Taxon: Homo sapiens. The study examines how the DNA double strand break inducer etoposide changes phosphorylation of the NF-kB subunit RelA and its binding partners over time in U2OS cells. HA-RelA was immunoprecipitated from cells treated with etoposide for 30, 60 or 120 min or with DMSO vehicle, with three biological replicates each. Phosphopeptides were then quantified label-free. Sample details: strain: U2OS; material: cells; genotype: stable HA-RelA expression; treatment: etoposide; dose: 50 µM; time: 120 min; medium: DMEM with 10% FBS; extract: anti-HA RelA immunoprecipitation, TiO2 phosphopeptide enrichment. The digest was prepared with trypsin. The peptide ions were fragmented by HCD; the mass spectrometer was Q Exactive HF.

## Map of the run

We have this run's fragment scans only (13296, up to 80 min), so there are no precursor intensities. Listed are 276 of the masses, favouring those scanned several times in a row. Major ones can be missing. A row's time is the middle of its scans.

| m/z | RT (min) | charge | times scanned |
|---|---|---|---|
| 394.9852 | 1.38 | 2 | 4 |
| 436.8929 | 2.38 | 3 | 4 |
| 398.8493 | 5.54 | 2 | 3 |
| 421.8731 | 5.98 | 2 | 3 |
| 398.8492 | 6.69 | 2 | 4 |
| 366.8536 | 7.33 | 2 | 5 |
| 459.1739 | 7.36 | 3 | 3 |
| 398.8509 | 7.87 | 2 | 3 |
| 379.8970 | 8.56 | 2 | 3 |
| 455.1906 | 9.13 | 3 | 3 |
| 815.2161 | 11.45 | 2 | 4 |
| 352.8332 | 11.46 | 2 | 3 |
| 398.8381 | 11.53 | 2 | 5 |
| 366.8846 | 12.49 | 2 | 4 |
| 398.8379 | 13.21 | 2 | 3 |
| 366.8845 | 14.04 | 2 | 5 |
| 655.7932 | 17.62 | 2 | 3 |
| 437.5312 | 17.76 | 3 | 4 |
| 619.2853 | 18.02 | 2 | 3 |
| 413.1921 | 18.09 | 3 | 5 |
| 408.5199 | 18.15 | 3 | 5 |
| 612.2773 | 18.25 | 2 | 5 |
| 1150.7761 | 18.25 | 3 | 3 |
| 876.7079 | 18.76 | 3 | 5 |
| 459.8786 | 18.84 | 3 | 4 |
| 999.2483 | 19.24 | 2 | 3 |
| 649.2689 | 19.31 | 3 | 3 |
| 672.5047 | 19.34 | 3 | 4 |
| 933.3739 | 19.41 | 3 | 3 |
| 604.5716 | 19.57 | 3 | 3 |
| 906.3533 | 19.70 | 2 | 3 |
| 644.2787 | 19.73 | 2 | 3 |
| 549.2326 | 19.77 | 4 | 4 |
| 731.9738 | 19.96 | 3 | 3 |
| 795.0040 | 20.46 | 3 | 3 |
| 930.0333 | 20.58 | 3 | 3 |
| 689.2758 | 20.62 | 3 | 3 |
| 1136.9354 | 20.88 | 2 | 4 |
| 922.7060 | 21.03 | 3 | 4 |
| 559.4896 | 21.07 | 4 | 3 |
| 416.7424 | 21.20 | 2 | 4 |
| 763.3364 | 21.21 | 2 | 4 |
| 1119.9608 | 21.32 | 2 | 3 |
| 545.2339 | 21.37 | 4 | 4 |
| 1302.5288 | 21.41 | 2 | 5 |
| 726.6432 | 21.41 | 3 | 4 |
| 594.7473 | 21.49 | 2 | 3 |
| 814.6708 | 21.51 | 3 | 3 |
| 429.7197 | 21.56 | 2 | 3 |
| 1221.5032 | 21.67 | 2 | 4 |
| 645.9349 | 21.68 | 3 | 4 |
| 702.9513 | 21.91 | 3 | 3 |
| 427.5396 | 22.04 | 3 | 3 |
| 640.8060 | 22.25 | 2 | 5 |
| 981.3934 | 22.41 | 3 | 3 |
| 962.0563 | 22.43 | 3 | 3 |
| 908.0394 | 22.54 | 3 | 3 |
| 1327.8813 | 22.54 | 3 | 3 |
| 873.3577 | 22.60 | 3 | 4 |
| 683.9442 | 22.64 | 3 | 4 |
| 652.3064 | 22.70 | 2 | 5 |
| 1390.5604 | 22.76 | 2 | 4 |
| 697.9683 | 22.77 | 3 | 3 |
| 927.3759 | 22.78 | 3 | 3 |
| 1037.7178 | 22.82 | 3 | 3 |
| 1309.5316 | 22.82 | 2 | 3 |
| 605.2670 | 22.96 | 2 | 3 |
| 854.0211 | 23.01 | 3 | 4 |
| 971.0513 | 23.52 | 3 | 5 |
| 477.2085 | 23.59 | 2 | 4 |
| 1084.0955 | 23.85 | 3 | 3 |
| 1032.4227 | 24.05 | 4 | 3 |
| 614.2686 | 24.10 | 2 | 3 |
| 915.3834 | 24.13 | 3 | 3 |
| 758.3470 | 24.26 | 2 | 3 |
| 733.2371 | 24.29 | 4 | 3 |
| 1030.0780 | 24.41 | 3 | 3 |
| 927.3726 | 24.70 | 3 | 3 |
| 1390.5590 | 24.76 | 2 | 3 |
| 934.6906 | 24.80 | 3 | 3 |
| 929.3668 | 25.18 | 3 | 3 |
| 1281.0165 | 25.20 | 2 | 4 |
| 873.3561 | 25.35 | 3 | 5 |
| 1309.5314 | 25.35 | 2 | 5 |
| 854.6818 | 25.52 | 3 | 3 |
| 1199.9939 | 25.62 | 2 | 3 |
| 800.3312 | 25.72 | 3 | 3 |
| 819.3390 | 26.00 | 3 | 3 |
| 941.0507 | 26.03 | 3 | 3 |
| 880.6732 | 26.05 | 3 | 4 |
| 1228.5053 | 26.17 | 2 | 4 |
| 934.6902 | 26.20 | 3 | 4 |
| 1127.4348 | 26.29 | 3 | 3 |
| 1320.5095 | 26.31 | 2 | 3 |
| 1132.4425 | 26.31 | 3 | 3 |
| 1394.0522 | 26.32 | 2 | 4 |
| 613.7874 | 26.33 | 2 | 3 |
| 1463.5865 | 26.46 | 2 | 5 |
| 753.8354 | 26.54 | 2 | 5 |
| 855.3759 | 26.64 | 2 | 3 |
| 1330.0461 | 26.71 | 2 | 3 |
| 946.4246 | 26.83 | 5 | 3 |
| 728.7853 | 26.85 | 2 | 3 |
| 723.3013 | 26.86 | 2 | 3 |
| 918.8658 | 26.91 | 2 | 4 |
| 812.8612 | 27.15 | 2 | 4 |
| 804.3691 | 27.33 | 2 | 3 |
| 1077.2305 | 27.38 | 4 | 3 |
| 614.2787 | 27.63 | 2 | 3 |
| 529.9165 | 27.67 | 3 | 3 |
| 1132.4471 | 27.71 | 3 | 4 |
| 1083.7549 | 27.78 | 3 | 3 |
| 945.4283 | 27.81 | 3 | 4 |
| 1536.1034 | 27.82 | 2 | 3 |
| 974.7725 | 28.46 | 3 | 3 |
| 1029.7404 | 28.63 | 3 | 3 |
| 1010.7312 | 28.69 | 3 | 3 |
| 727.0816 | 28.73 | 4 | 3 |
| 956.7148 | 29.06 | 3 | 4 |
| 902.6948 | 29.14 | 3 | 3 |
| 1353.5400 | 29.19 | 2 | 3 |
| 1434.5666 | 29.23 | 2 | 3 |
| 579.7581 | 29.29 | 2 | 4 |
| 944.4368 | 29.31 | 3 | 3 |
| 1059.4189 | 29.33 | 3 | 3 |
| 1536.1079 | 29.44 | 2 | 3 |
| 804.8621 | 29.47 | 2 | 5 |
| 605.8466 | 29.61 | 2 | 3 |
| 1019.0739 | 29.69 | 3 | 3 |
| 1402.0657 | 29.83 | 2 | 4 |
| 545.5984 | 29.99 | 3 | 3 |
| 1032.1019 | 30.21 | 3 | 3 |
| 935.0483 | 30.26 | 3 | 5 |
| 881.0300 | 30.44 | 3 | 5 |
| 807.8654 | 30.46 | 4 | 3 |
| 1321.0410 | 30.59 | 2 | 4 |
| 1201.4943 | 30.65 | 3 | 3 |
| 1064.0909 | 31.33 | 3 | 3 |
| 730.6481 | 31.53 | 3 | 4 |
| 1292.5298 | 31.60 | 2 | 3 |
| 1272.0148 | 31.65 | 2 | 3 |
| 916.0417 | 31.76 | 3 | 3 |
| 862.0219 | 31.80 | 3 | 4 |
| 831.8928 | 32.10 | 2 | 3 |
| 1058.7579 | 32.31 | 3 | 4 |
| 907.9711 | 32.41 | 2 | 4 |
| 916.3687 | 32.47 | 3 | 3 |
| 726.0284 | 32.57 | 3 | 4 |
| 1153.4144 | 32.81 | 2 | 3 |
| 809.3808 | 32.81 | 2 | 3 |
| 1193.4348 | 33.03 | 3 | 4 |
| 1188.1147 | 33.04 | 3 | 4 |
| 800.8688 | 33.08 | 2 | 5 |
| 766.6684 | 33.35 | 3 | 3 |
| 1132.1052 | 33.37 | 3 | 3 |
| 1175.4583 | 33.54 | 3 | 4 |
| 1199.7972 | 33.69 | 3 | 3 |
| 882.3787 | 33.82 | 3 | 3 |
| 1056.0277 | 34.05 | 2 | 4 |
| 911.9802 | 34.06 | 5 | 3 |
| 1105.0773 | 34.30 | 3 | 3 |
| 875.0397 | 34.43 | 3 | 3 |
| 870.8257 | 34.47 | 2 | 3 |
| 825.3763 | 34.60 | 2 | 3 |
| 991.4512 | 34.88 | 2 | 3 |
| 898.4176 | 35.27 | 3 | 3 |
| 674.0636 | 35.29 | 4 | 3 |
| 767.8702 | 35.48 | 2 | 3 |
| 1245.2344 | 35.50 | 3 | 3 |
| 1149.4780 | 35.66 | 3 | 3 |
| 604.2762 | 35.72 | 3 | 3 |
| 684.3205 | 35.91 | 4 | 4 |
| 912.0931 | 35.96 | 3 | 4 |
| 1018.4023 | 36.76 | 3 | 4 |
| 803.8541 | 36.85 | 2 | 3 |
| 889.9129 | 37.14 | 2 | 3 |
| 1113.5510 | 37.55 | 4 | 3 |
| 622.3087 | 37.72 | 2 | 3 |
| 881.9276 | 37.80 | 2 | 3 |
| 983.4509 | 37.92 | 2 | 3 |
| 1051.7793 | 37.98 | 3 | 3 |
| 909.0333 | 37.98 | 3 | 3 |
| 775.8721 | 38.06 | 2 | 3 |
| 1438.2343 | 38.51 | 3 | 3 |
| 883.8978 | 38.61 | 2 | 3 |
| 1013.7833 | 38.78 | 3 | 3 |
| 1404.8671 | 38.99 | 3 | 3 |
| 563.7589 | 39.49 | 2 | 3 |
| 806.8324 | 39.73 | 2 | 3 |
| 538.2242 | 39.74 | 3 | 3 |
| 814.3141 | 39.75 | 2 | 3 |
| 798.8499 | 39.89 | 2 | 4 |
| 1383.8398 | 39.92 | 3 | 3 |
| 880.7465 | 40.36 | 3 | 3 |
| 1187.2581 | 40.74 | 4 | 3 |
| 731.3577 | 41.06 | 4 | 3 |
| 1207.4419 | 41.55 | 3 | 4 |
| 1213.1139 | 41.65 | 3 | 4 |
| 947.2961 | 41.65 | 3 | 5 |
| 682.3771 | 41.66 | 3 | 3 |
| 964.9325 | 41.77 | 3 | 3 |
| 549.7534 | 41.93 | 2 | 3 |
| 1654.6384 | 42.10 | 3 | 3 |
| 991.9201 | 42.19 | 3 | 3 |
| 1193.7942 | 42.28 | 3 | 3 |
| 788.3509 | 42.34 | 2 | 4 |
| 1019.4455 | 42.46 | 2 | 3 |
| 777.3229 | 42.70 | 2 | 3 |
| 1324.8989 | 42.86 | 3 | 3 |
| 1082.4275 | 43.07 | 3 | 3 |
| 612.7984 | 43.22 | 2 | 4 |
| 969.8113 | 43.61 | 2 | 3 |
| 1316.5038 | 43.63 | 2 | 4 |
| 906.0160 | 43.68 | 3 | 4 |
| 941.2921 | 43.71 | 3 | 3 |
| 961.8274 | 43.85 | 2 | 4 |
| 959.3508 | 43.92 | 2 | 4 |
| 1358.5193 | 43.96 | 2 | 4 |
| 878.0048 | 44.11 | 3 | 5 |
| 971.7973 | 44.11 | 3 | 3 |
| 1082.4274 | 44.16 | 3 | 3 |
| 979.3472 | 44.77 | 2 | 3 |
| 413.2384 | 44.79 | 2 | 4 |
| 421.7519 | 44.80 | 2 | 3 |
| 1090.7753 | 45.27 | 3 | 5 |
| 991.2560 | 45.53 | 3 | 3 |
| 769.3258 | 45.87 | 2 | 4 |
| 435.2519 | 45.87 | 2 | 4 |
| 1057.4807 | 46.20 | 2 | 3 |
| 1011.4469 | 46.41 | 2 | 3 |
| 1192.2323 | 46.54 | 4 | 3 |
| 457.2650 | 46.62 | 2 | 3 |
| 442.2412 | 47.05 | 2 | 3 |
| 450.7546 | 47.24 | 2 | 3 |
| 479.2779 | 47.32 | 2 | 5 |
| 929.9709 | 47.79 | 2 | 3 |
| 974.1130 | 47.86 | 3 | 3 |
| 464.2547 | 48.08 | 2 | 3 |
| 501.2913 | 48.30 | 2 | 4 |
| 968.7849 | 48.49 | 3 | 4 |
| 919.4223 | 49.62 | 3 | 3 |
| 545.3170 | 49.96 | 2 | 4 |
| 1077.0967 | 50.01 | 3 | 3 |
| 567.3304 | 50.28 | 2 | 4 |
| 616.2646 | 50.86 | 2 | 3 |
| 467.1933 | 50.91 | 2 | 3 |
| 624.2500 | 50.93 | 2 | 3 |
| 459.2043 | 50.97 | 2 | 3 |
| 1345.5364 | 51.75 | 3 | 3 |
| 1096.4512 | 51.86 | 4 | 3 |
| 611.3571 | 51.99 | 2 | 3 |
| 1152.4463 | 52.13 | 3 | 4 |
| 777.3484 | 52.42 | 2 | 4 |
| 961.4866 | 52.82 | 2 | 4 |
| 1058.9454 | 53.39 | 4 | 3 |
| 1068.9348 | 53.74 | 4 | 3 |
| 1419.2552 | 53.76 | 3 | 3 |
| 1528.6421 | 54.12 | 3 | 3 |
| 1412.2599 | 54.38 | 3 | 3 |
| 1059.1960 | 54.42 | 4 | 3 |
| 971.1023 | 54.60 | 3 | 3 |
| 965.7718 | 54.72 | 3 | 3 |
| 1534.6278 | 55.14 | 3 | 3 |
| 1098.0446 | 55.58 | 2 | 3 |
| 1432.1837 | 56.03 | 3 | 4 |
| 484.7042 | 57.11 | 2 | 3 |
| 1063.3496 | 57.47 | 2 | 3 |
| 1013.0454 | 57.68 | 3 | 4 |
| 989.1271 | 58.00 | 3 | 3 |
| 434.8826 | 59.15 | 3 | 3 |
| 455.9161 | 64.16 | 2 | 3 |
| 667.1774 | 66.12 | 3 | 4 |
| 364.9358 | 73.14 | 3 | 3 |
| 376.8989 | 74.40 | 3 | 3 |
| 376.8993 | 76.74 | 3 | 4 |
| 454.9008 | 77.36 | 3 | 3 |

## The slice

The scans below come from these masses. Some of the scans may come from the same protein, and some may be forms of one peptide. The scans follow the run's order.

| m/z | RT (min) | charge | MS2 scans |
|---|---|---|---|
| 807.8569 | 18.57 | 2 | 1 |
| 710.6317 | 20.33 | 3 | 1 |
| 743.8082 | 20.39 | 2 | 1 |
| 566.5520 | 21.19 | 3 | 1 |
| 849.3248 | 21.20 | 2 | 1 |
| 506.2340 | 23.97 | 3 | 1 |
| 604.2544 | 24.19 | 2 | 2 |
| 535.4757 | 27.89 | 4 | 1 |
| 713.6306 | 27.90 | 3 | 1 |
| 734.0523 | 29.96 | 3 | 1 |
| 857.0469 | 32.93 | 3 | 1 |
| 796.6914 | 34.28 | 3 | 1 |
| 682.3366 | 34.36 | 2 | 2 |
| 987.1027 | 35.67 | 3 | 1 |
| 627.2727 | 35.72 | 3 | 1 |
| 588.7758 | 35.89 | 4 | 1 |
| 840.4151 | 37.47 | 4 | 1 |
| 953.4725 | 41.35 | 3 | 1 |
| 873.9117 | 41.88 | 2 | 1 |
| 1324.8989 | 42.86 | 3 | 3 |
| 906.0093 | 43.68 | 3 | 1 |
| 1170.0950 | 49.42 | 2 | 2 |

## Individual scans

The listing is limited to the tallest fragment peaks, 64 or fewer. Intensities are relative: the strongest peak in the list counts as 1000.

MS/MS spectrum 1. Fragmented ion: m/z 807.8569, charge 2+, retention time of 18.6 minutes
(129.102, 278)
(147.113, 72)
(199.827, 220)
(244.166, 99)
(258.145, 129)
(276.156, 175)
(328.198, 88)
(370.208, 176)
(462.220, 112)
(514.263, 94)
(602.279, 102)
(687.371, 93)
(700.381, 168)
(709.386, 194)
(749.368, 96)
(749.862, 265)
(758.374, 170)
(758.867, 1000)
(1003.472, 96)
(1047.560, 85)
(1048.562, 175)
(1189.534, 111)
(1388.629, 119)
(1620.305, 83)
Explained peaks: y1 +K (147.113), y2 +E (276.156), y4 +GE (462.220), b4 (328.198), b6 +GE (514.263), y1-H2O (129.102), y2-H2O (258.145), y6-H3PO4 (602.279), y10-H3PO4 (1003.472), y12-H3PO4 (1189.534), y15-H3PO4 (1388.629), parent-H3PO4++ (758.867)
Match: KGAAGENTSVS(+79.97)AGEEK
Reliability: 65%
Alternatives: KGAAGENTS(+79.97)VSAGEEK (15%); KGAAGENT(+79.97)SVSAGEEK (5%)
Localization is not certain.

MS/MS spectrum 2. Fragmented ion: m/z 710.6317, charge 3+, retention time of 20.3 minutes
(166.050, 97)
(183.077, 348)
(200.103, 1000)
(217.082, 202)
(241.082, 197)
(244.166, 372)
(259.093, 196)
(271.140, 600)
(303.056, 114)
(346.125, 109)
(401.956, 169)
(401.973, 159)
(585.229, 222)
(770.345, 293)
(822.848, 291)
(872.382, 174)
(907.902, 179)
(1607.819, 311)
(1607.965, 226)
Explained peaks: y2 +PK (244.166), y5 +SSS(+79.97) (585.229), y7 +GK (770.345), b2 +AQ (200.103), b3 +A (271.140), b2-NH3 (183.077), SE internal (217.082), EE-H2O internal (241.082), EE internal (259.093), SEE internal (346.125)
Match: AQAVSEEEEEEEGKSSS(+79.97)PK
Reliability: 65%
Alternatives: AQAVSEEEEEEEGKS(+79.97)SSPK (10%); AQAVSEEEEEEEGKSS(+79.97)SPK (10%)
Localization is not certain.

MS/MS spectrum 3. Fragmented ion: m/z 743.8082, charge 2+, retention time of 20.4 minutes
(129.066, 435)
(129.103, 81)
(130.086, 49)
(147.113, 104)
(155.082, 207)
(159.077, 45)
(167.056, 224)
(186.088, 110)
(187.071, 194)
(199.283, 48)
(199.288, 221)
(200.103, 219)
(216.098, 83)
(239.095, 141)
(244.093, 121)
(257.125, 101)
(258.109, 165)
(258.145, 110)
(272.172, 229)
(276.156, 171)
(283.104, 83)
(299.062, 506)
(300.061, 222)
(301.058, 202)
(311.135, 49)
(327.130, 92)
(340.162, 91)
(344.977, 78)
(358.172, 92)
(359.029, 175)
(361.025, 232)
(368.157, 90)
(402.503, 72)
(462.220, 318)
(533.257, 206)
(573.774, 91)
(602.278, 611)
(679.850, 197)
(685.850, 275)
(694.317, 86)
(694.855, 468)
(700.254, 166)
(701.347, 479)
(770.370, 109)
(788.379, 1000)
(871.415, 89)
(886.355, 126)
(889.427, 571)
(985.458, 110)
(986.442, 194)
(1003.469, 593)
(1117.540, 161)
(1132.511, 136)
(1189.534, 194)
Explained peaks: y1 +K (147.113), y2 +E (276.156), y4 +GE (462.220), y5 +A (533.257), y6 +S(+79.97) (700.254), y8 +SV (886.355), b2 +GA (129.066), b3 +A (200.103), b4 +G (257.125), y1-H2O (129.103), y1-NH3 (130.086), y2-H2O (258.145), y6-H3PO4 (602.278), y7-H3PO4 (701.347), y8-H3PO4 (788.379), y9-H3PO4 (889.427), y10-H3PO4 (1003.469), y11-H3PO4 (1132.511), y12-H3PO4 (1189.534), b5-H2O (368.157), GE-CO internal (159.077), GE internal (187.071), NT internal (216.098), EN internal (244.093), AGE internal (258.109)
Match: GAAGENTSVS(+79.97)AGEEK
Reliability: 99%

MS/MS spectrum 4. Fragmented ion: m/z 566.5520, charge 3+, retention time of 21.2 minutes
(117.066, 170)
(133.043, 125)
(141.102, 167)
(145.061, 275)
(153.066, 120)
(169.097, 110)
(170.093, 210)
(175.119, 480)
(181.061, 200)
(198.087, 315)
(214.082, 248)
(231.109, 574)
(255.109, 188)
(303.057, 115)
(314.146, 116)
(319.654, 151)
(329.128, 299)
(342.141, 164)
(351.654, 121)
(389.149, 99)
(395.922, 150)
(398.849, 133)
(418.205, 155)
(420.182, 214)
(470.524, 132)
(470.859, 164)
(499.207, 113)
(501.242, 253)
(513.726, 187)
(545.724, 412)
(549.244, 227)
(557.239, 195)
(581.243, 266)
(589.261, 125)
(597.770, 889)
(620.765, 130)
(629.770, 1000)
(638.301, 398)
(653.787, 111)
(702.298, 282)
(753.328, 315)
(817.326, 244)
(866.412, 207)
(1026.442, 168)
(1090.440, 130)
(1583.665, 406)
Explained peaks: y1 +R (175.119), y3 +QD (418.205), y5 +HM(+15.99) (702.298), y5++ (351.654), y6 +D (817.326), y8 +C(+57.02)L (1090.440), y8++ (545.724), y9++ +A (581.243), y10++ +P (629.770), b2 +SG (145.061), y4-CH4SO (501.242), y5-CH4SO (638.301), y5-CH4SO++ (319.654), y6-CH4SO (753.328), y7-CH4SO (866.412), y8-CH4SO (1026.442), y8-CH4SO++ (513.726), y9-CH4SO++ (549.244), y10-CH4SO++ (597.770), y10-H2O++ (620.765), b3-H3PO4 (214.082), b4-H3PO4 (342.141), a2 (117.066), PAC(+57.02) internal (329.128), C(+57.02)LD internal (389.149), PAC(+57.02)LD internal (557.239), C(cam) immonium (133.043)
Match: SGS(+79.97)QPAC(+57.02)LDHM(+15.99)QDR
Reliability: 75%
Alternatives: SGS(+79.97)QPAC(+57.02)LDH(+15.99)MQDR (10%); S(+79.97)GSQPAC(+57.02)LDHM(+15.99)QDR (10%)
Localization is not certain.

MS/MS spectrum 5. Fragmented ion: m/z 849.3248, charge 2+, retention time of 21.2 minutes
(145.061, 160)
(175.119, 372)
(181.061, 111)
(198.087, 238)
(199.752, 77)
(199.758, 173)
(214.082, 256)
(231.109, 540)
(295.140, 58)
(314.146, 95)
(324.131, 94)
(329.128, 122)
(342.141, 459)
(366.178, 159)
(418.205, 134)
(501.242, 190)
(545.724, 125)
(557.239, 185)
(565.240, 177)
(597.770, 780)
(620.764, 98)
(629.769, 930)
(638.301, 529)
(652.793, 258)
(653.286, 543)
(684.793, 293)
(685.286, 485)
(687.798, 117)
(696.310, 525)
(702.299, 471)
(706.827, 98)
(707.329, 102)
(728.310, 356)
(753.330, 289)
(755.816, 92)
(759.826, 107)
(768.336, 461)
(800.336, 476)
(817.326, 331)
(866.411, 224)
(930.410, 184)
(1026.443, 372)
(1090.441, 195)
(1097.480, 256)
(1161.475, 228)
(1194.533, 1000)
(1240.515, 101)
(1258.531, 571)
Explained peaks: y1 +R (175.119), y3 +QD (418.205), y4 +M(+15.99) (565.240), y5 +H (702.299), y6 +D (817.326), y7 +L (930.410), y8 +C(+57.02) (1090.441), y8++ (545.724), y9 +A (1161.475), y10 +P (1258.531), y10++ (629.769), b2 +SG (145.061), y4-CH4SO (501.242), y5-CH4SO (638.301), y6-CH4SO (753.330), y7-CH4SO (866.411), y8-CH4SO (1026.443), y9-CH4SO (1097.480), y10-CH4SO (1194.533), y10-H2O (1240.515), y10-CH4SO++ (597.770), y10-H2O++ (620.764), y11-H2O++ (684.793), y11-NH3++ (685.286), y12-H3PO4++ (728.310), b3-H3PO4 (214.082), b4-H3PO4 (342.141), parent-H3PO4++ (800.336), PAC(+57.02) internal (329.128), LDH internal (366.178), PAC(+57.02)LD internal (557.239)
Match: SGS(+79.97)QPAC(+57.02)LDHM(+15.99)QDR
Reliability: 98%

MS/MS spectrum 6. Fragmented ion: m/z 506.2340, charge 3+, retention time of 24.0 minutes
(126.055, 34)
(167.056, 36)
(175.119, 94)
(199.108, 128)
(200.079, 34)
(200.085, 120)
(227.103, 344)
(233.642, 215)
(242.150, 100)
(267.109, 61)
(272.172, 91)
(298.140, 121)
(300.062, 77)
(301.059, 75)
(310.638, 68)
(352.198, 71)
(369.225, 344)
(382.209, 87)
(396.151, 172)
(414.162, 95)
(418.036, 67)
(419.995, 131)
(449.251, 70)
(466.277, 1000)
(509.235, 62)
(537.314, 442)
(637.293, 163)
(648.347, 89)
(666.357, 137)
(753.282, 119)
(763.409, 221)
Explained peaks: y1 +R (175.119), y2 +P (272.172), y3 +P (369.225), y4 +P (466.277), y4++ (233.642), y5 +A (537.314), y6 +E (666.357), y7 +P (763.409), y7++ (382.209), b2 +LQ (242.150), b6 (753.282), y3-NH3 (352.198), y4-NH3 (449.251), y6-H2O (648.347), EP-CO internal (199.108), EP internal (227.103), PEA internal (298.140)
Match: LQS(+79.97)SQEPEAPPPR with an M+1 precursor
Reliability: 90%

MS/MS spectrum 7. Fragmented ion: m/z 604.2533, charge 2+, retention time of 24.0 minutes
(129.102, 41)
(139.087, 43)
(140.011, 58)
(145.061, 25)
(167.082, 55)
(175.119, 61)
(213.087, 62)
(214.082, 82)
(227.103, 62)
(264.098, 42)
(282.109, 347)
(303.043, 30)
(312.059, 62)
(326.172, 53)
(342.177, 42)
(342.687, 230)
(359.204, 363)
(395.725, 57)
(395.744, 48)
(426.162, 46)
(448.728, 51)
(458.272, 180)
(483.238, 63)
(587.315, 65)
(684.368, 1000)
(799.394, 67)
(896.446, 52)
Explained peaks: y1 +R (175.119), y3 +PS (359.204), y4 +V (458.272), y5 +E (587.315), y6 +P (684.368), y6++ (342.687), y7 +D (799.394), y8 +P (896.446), y8++ (448.728), b2 +SG (145.061), b3 +S(+79.97) (312.059), y3-NH3 (342.177), y9-H3PO4++ (483.238), b3-H3PO4 (214.082), b5-H3PO4 (426.162), PD internal (213.087), PE internal (227.103), PEV internal (326.172)
Match: SGS(+79.97)PDPEVPSR
Reliability: 98%

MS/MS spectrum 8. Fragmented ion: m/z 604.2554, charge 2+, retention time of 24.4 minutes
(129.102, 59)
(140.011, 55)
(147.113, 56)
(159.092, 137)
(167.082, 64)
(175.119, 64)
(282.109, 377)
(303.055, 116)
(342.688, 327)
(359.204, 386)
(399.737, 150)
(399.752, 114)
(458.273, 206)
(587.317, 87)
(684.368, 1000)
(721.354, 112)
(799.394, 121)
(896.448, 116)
Same precursor as scan 7 and at about the same time. Shared peaks include that scan's y1, y3, y4, y5, y6, y6++, y7 and y8.
Explained peaks: y1 +R (175.119), y3 +PS (359.204), y4 +V (458.273), y5 +E (587.317), y6 +P (684.368), y6++ (342.688), y7 +D (799.394), y8 +P (896.448)
Match: SGS(+79.97)PDPEVPSR
Reliability: 85%
Alternatives: S(+79.97)GSPDPEVPSR (10%)
Localization is not certain.

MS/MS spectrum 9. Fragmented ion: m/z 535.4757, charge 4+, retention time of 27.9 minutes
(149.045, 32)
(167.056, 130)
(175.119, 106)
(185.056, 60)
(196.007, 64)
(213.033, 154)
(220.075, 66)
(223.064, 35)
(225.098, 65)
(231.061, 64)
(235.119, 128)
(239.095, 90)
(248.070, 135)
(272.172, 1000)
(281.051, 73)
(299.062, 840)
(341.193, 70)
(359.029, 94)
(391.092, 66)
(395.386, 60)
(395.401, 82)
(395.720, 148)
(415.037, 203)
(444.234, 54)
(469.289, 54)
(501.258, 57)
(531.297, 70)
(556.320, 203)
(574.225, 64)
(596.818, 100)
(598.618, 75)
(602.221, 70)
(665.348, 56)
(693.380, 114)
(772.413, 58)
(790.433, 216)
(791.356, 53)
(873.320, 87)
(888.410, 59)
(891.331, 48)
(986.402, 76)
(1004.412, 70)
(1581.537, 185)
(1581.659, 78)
Explained peaks: y1 +R (175.119), y2 +P (272.172), y6 (791.356), y7 +P (888.410), b2 +SC(+57.02) (248.070), y3-H3PO4 (341.193), y4-H3PO4 (469.289), y5-H3PO4 (556.320), y6-H3PO4 (693.380), y7-H3PO4 (790.433), y7-H3PO4++ (395.720), y10-H3PO4++ (531.297), y11-H3PO4++ (596.818), y12-H3PO4++ (665.348), a2 (220.075), SH internal (225.098), DD internal (231.061), PH internal (235.119), C(+57.02)DD internal (391.092)
Match: SC(+57.02)DDFSHMGTLPHSKS(+79.97)PR
Reliability: 99%

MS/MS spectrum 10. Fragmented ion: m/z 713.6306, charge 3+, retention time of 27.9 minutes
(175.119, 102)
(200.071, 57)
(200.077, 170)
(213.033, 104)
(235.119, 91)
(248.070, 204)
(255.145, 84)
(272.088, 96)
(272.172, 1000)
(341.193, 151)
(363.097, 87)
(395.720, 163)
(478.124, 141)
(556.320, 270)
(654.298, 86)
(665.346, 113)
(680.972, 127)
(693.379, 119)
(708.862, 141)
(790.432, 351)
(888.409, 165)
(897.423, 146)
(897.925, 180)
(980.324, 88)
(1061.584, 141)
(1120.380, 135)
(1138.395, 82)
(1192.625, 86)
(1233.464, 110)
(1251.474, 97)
Same neutral mass as scan 9, in a different charge state and at about the same time. Recurring here: that scan's b2, y1, y2 and y7.
Explained peaks: y1 +R (175.119), y2 +P (272.172), y5 +SKS(+79.97) (654.298), y7 +PH (888.409), b2 +SC(+57.02) (248.070), b3 +D (363.097), b4 +D (478.124), b8 (980.324), b10 +GT (1138.395), b11 +L (1251.474), y2-NH3 (255.145), y3-H3PO4 (341.193), y5-H3PO4 (556.320), y6-H3PO4 (693.379), y7-H3PO4 (790.432), y7-H3PO4++ (395.720), y10-H3PO4 (1061.584), y11-H3PO4 (1192.625), y12-H3PO4++ (665.346), y13-H3PO4++ (708.862), y16-H3PO4++ (897.423), b10-H2O (1120.380), b11-H2O (1233.464), parent-H3PO4+++ (680.972), PH internal (235.119), y16-H3PO4++ 13C (897.925)
Match: SC(+57.02)DDFSHMGTLPHSKS(+79.97)PR
Reliability: 99%

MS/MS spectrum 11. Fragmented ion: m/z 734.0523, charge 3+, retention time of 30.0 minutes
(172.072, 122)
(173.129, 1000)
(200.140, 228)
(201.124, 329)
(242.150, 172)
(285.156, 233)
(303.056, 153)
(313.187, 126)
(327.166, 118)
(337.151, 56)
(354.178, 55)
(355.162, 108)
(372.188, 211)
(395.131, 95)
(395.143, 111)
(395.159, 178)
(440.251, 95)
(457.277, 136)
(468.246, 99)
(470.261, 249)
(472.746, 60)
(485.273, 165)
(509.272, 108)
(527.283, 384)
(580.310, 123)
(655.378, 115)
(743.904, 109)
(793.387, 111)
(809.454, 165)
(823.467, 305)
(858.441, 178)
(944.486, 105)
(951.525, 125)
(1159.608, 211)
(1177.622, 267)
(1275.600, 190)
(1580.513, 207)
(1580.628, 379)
Explained peaks: nothing assigned
Match: unknown

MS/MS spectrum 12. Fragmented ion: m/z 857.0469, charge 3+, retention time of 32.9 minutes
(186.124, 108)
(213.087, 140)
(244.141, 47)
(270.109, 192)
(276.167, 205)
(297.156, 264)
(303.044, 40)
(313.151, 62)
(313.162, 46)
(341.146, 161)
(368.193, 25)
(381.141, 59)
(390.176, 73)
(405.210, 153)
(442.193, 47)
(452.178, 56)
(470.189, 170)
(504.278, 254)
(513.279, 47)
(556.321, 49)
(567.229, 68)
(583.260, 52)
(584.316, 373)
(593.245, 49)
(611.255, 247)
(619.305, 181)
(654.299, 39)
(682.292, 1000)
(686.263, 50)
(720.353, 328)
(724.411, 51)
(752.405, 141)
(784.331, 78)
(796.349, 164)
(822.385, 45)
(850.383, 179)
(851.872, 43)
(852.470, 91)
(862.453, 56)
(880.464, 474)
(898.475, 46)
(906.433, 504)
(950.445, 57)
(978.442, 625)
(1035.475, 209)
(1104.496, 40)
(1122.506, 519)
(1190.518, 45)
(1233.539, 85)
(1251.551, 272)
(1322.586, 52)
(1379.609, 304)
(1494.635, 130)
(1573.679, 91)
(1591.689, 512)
Explained peaks: y2 +TR (276.167), y3 +E (405.210), y4 +V (504.278), y5 +D (619.305), y6 +T (720.353), y7 +W (906.433), y8 +E (1035.475), y9 +S (1122.506), y10 +E (1251.551), y11 +A (1322.586), y12 +G (1379.609), y13 +D (1494.635), y14 +P (1591.689), y14++ (796.349), b2 +RS (244.141), b5 +S(+79.97)TV (611.255), b6 +A (682.292), b7++ +P (390.176), b8 +A (850.383), b9 +Q (978.442), b11 +PD (1190.518), y9-H2O (1104.496), y10-H2O (1233.539), y14-H2O (1573.679), y15-NH3++ (851.872), b3-H3PO4 (313.162), b5-H3PO4 (513.279), b5-H2O (593.245), b6-H3PO4 (584.316), b8-H3PO4 (752.405), b9-H3PO4 (880.464), a5 (583.260), a6 (654.299), a8 (822.385), a9 (950.445), PD internal (213.087), PDG internal (270.109), PAQ internal (297.156), QPD internal (341.146), APAQ internal (368.193), PDGAE internal (470.189)
Match: RSS(+79.97)TVAPAQPDGAESEWTDVETR
Reliability: 75%
Alternatives: RS(+79.97)STVAPAQPDGAESEWTDVETR (15%); RSST(+79.97)VAPAQPDGAESEWTDVETR (5%)
Localization is not certain.

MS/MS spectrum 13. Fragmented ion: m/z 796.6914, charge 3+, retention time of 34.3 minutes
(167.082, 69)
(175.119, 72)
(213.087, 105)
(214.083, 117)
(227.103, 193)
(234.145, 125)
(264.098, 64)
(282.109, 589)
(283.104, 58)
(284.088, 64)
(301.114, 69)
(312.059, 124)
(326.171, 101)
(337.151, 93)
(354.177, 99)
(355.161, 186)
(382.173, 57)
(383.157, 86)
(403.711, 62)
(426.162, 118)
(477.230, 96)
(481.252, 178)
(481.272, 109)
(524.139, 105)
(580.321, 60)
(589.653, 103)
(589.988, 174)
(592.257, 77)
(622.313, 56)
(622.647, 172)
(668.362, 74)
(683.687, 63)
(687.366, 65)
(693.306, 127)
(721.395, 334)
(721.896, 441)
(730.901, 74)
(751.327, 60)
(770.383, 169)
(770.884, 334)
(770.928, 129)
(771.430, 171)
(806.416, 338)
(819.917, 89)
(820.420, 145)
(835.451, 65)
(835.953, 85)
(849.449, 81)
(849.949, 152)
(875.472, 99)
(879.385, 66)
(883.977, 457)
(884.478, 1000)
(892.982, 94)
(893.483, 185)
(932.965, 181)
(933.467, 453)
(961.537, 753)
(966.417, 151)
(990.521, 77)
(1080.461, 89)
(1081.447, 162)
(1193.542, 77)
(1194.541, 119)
Against scan 7, this peptide measures about 1180.56 Da heavier. Recurring here: that scan's b3 and y1. Shifted by that mass, divided by the ion's charge: that scan's y6++ to 932.965 (y16++ here).
Explained peaks: y1 +R (175.119), y5 (668.362), y8 +PPV (961.537), y8++ (481.272), y13++ (770.383), y14++ +V (819.917), y16++ +PE (932.965), b3 +SGS(+79.97) (312.059), b5 +PD (524.139), y5-NH3++ (326.171), y13-H3PO4++ (721.395), y14-H3PO4++ (770.928), y15-H3PO4++ (835.451), y16-H3PO4++ (883.977), b3-H3PO4 (214.083), b5-H3PO4 (426.162), b8-H3PO4 (751.327), y13-H3PO4++ 13C (721.896), y14-H3PO4++ 13C (771.430), y14++ 13C (820.420), y15-H3PO4++ 13C (835.953)
Match: SGS(+79.97)PDPEVPSRAS(+79.97)PPVWHAVR
Reliability: 50%
Alternatives: S(+79.97)GSPDPEVPSRAS(+79.97)PPVWHAVR (20%); SGS(+79.97)PDPEVPS(+79.97)RASPPVWHAVR (10%); S(+79.97)GSPDPEVPS(+79.97)RASPPVWHAVR (5%)
Localization is not certain.

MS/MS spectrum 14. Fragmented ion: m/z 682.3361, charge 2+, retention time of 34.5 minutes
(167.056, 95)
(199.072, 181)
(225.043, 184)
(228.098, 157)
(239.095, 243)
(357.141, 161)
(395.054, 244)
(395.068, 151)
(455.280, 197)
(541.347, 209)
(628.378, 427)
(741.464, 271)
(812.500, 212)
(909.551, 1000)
Explained peaks: y5 (541.347), y6 +S (628.378), y7 +L (741.464), y8 +A (812.500), y9 +P (909.551), y9++ (455.280), b3-H3PO4 (228.098), b4-H3PO4 (357.141)
Match: TGS(+79.97)EPALSPAVVR
Reliability: 75%
Alternatives: T(+79.97)GSEPALSPAVVR (25%)
Localization is not certain.

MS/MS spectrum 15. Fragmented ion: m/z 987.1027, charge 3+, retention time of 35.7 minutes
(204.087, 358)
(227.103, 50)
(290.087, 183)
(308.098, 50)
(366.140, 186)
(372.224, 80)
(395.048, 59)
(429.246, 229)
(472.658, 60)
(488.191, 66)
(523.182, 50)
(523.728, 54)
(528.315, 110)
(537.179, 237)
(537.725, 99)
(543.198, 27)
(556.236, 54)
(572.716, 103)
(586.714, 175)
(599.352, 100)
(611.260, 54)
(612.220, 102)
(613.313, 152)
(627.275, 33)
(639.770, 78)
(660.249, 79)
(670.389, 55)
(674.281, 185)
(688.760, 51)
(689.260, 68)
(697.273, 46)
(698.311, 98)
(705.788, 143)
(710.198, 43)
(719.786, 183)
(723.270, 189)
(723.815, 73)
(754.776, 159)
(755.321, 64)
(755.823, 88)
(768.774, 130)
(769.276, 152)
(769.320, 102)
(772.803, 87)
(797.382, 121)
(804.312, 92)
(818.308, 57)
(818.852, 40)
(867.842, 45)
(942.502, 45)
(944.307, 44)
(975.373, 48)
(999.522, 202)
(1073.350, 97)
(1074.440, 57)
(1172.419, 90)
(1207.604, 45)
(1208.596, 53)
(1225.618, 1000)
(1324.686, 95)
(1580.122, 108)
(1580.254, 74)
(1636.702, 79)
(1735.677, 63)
Explained peaks: y3 +PQK (372.224), y4 +G (429.246), y5 +V (528.315), y6 +A (599.352), y7 +A (670.389), y10 +GSQ (942.502), y11 +G (999.522), y13 +PE (1225.618), y13++ (613.313), y14 +V (1324.686), b4 (543.198), b5 +S(+79.97) (710.198), b7 +PH (944.307), b7++ (472.658), b8 +E (1073.350), b8++ (537.179), b9 +V (1172.419), b9++ (586.714), b10++ +F (660.249), b11++ +G (688.760), b12++ +C(+57.02) (768.774), b13++ +V (818.308), b14++ +V (867.842), y13-H2O (1207.604), y13-NH3 (1208.596), b5-H3PO4 (612.220), b8-H3PO4 (975.373), b8-H3PO4++ (488.191), b9-H3PO4 (1074.440), b9-H3PO4++ (537.725), b10-H3PO4++ (611.260), b11-H3PO4++ (639.770), b12-H3PO4++ (719.786), b13-H3PO4++ (769.320), b14-H3PO4 (1636.702), b14-H3PO4++ (818.852), PE internal (227.103), PEGGSQ internal (556.236), b11++ 13C (689.260), b12++ 13C (769.276)
Match: (-17.03)-QDC(+57.02)RS(+79.97)PHEVFGC(+57.02)VVPEGGSQAAVGPQK
Reliability: 99%

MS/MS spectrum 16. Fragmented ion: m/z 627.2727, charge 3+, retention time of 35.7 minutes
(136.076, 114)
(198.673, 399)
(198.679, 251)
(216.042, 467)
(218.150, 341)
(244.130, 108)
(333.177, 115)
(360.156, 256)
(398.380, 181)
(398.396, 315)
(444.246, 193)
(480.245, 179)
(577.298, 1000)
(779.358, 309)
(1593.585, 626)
Explained peaks: y2 +AK (218.150), y3 +D (333.177), y4 +F (480.245), y5 +P (577.298), y7 +SD (779.358), b2 +DK (244.130), b4 +VT (444.246), DPF internal (360.156), Y immonium (136.076), Y(ph) immonium (216.042)
Match: DKVTIADDY(+79.97)SDPFDAK
Reliability: 75%
Alternatives: DKVT(+79.97)IADDYSDPFDAK (10%); DKVTIADDYS(+79.97)DPFDAK (5%)
Localization is not certain.

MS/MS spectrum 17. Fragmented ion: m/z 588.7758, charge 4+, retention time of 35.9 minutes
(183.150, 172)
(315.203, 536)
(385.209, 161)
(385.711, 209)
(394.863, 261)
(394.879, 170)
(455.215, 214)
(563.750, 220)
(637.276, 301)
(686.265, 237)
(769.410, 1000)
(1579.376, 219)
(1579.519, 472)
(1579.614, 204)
Explained peaks: y3 +PAK (315.203), y7 (769.410), y7++ (385.209), b12++ (686.265), b12-H3PO4++ (637.276), PIED internal (455.215)
Match: SRGPKS(+79.97)DDDGFEIVPIEDPAK
Reliability: 40%
Alternatives: S(+79.97)RGPKSDDDGFEIVPIEDPAK (20%)
Localization is not certain.

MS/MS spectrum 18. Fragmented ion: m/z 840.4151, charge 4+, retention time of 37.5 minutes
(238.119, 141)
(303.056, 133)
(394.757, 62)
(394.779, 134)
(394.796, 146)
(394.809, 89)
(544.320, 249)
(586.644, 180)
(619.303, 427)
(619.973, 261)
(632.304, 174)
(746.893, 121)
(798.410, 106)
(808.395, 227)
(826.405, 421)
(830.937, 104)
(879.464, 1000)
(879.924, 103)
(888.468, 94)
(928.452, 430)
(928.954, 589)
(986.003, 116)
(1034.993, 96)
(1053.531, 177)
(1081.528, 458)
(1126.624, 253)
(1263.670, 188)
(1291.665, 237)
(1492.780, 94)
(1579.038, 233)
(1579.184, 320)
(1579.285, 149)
Explained peaks: y5 (544.320), y10 (1126.624), y16++ (879.924), y17++ +P (928.452), y17+++ (619.303), y30+++ (1053.531), b8 (826.405), b11 +PSA (1081.528), b13 +PL (1291.665), y14-H3PO4 (1492.780), y14-H3PO4++ (746.893), y16-H3PO4++ (830.937), y17-H3PO4++ (879.464), b8-H2O (808.395), a8 (798.410), a13 (1263.670), y17++ 13C (928.954)
Match: EAGSRDPLPSAPLPDPPAPAES(+79.97)PKELDLGAQR
Reliability: 90%

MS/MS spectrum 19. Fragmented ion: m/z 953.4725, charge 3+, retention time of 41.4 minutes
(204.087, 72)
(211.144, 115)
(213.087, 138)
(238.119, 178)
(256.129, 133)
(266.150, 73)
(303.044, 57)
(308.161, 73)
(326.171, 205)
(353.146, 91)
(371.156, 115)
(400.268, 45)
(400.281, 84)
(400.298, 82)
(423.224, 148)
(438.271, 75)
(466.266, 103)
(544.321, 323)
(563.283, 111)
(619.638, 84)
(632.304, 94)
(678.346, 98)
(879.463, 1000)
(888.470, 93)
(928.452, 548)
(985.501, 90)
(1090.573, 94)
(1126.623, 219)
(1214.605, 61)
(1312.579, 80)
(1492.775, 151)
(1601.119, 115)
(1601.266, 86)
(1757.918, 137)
Compared with scan 18, this peptide measures about 500.24 Da lighter. Shared peaks include that scan's y5, y10 and y17++. Moved by the same mass: scan 18's b8 to 326.171 (b3 here).
Explained peaks: y5 (544.321), y10 (1126.623), y17++ (928.452), b2 +DP (213.087), b3 +L (326.171), b4 +P (423.224), b7 +SAP (678.346), y14-H3PO4 (1492.775), y17-H3PO4 (1757.918), y17-H3PO4++ (879.463), y21-H3PO4++ (1090.573), b3-H2O (308.161), b6-H2O (563.283), b10-H2O (985.501), PL internal (211.144), PSA-H2O internal (238.119), PSA internal (256.129), PPA internal (266.150), PLPSA internal (466.266)
Match: DPLPSAPLPDPPAPAES(+79.97)PKELDLGAQR
Reliability: 90%

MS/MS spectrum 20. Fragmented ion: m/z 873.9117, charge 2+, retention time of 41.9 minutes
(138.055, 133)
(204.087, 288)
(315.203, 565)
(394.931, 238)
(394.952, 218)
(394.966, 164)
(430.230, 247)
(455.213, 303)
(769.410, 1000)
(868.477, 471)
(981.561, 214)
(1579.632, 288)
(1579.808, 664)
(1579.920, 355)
Explained peaks: y3 +PAK (315.203), y4 +D (430.230), y7 +PIE (769.410), y8 +V (868.477), y9 +I (981.561), PIED internal (455.213)
Match: SDDDGFEIVPIEDPAK
Reliability: 90%

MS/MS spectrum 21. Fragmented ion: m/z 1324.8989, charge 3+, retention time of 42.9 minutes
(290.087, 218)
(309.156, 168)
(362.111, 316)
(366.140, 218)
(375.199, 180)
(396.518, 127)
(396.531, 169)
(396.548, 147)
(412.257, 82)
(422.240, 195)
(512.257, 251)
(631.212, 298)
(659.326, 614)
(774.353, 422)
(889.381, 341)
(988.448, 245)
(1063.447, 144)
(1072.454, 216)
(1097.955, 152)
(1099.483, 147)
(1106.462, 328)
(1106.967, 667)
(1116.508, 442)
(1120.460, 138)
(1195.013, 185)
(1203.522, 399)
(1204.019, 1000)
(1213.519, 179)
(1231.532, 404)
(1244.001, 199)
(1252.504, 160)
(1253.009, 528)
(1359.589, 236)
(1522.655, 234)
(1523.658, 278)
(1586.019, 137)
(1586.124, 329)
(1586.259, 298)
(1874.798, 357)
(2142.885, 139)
Explained peaks: y3 +EAR (375.199), y4 +H (512.257), y5 +F (659.326), y6 +D (774.353), y7 +D (889.381), y8 +V (988.448), y9 +Q (1116.508), y10 +D (1231.532), y11 +Q (1359.589), y12 +Y (1522.655), y18 (2142.885), y21++ +PPS(+79.97) (1252.504), y9-NH3 (1099.483), y10-H2O (1213.519), y18-NH3++ (1063.447), y19-H3PO4++ (1106.462), y21-H3PO4++ (1203.522), y21-NH3++ (1244.001), b4-H2O (309.156), b5-H2O (422.240), PPS(+79.97) internal (362.111), PPS(+79.97)PGD internal (631.212), y19-H3PO4++ 13C (1106.967), y21-H3PO4++ 13C (1204.019), y12 13C (1523.658)
Match: AGPTLTDENGDDLGLPPS(+79.97)PGDTSYYQDQVDDFHEAR
Reliability: 80%

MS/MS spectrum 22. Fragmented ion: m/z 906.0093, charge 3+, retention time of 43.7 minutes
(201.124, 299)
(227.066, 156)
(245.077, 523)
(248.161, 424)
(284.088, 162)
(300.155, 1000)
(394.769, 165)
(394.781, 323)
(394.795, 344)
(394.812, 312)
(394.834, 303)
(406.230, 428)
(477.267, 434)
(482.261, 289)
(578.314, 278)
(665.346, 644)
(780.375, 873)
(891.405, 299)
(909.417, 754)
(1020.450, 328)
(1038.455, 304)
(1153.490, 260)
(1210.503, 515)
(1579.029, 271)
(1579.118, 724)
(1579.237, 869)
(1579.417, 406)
Explained peaks: y2 +TK (248.161), y4 +GT (406.230), y5 +A (477.267), y6 +T (578.314), y7 +S (665.346), y8 +D (780.375), y9 +E (909.417), y10 +E (1038.455), y11 +D (1153.490), y12 +G (1210.503), b3 +ALD (300.155), y9-H2O (891.405), y10-H2O (1020.450), b5-H3PO4 (482.261), ED-H2O internal (227.066), ED internal (245.077)
Match: ALDIS(+79.97)LS(+79.97)SGEEDEGDEEDSTAGTTK
Reliability: 35%
Alternatives: ALDIS(+79.97)LSS(+79.97)GEEDEGDEEDSTAGTTK (30%); ALDISLS(+79.97)S(+79.97)GEEDEGDEEDSTAGTTK (20%)
Localization is not certain.

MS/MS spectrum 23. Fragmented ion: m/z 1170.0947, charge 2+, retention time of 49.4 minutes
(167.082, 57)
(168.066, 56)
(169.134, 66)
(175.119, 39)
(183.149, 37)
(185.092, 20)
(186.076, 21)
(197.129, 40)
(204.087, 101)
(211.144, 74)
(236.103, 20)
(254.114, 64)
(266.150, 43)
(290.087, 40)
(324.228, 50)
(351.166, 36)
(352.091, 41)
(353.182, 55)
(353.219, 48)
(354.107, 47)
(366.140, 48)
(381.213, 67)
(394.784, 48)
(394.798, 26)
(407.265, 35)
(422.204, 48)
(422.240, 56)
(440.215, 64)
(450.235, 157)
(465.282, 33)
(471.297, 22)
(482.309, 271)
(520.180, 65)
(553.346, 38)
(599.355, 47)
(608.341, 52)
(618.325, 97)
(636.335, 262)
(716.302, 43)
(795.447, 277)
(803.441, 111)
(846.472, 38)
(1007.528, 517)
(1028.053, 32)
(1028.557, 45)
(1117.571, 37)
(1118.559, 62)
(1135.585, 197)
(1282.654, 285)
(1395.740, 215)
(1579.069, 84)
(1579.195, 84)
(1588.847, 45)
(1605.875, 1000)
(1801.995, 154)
Explained peaks: y1 +R (175.119), y4 +PPI (482.309), y5 +A (553.346), y7 +QN (795.447), y9 +PD (1007.528), y10 +Q (1135.585), y11 +F (1282.654), y12 +L (1395.740), y14 +PL (1605.875), y14++ (803.441), y16 +PV (1801.995), b3 +SVS(+79.97) (354.107), y4-NH3 (465.282), y10-H2O (1117.571), y10-NH3 (1118.559), y14-NH3 (1588.847), y19-H3PO4++ (1028.053), b4-H3PO4 (353.182), b5-H3PO4 (440.215), b5-H2O (520.180), b7-H3PO4 (636.335), b7-H2O (716.302), b9-H3PO4 (846.472), PS-H2O internal (167.082), PV-CO internal (169.134), PL-CO internal (183.149), PS internal (185.092), PV internal (197.129), PL internal (211.144), APP internal (266.150), PLL internal (324.228), S(+79.97)PS internal (352.091), PSPV internal (381.213), PVPL internal (407.265), PLLF internal (471.297), PLLFQ internal (599.355), y19-H3PO4++ 13C (1028.557)
Match: SVS(+79.97)PSPVPLLFQPDQNAPPIR
Reliability: 95%

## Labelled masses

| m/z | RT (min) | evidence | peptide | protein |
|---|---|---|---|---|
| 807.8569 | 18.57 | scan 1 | KGAAGENTSVS(+79.97)AGEEK (site uncertain) | TSPYL5 |
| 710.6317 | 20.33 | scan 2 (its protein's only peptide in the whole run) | AQAVSEEEEEEEGKSSS(+79.97)PK (site uncertain) | DDX24 (rests on one peptide) |
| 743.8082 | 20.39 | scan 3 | GAAGENTSVS(+79.97)AGEEK | TSPYL5 |
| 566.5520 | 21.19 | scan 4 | SGS(+79.97)QPAC(+57.02)LDHM(+15.99)QDR (site uncertain) | BCAR3 |
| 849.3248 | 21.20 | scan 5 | SGS(+79.97)QPAC(+57.02)LDHM(+15.99)QDR | BCAR3 |
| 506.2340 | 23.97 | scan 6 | LQS(+79.97)SQEPEAPPPR with an M+1 precursor | MAGED2 |
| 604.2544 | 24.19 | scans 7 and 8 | SGS(+79.97)PDPEVPSR | EZHIP |
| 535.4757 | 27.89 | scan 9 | SC(+57.02)DDFSHMGTLPHSKS(+79.97)PR | BCAR3 |
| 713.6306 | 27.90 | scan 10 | SC(+57.02)DDFSHMGTLPHSKS(+79.97)PR | BCAR3 |
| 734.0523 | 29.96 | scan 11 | unknown | - |
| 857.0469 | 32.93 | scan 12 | RSS(+79.97)TVAPAQPDGAESEWTDVETR (site uncertain) | KIF23 |
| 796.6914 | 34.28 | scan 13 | SGS(+79.97)PDPEVPSRAS(+79.97)PPVWHAVR (site uncertain) | EZHIP |
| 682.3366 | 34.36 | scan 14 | TGS(+79.97)EPALSPAVVR (site uncertain) | BCAR3 |
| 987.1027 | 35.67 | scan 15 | (-17.03)-QDC(+57.02)RS(+79.97)PHEVFGC(+57.02)VVPEGGSQAAVGPQK | EZHIP |
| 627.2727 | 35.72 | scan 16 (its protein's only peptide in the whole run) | DKVTIADDY(+79.97)SDPFDAK (site uncertain) | SHB (rests on one peptide) |
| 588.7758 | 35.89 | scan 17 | SRGPKS(+79.97)DDDGFEIVPIEDPAK (only a guess) | FTSJ3, if the peptide is right |
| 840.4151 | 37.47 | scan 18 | EAGSRDPLPSAPLPDPPAPAES(+79.97)PKELDLGAQR | CENPVL3 |
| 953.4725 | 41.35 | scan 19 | DPLPSAPLPDPPAPAES(+79.97)PKELDLGAQR | CENPVL3 |
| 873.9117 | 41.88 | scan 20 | SDDDGFEIVPIEDPAK | FTSJ3 |
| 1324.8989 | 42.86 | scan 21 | AGPTLTDENGDDLGLPPS(+79.97)PGDTSYYQDQVDDFHEAR (uncertain) | UTP3, if the peptide is right |
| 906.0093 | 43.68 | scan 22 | ALDIS(+79.97)LS(+79.97)SGEEDEGDEEDSTAGTTK (site uncertain) | FTSJ3 |
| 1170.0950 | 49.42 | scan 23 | SVS(+79.97)PSPVPLLFQPDQNAPPIR | a variant or close relative of KIF23 |

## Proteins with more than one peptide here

- Scans 1 and 3: 2 peptides of Testis-specific Y-encoded-like protein 5 (TSPYL5, Q86VY4). These scans cover residues 170-185 of its 417 residues.
- Scans 4, 5, 9, 10 and 14: 3 peptides of Breast cancer anti-estrogen resistance protein 3 (BCAR3, O75815). These scans cover residues 63-80, 315-328 and 368-380 of its 825 residues.
- Scans 7, 8, 13 and 15: 3 peptides of EZH inhibitory protein (EZHIP, Q86X51). These scans cover residues 101-127 and 385-405 of its 503 residues.
- Scans 12 and 23: 2 peptides of Kinesin-like protein KIF23 (KIF23, Q02241) or of its close relatives.
- Scans 18 and 19: 2 peptides of Centromere protein V-like protein 3 (CENPVL3, A0A0U1RRI6). These scans cover residues 69-100 of its 272 residues.
- Scans 20 and 22: 2 peptides of pre-rRNA 2'-O-ribose RNA methyltransferase FTSJ3 (FTSJ3, Q8IY81). These scans cover residues 329-353 and 644-659 of its 847 residues. Scan 17 may belong here too.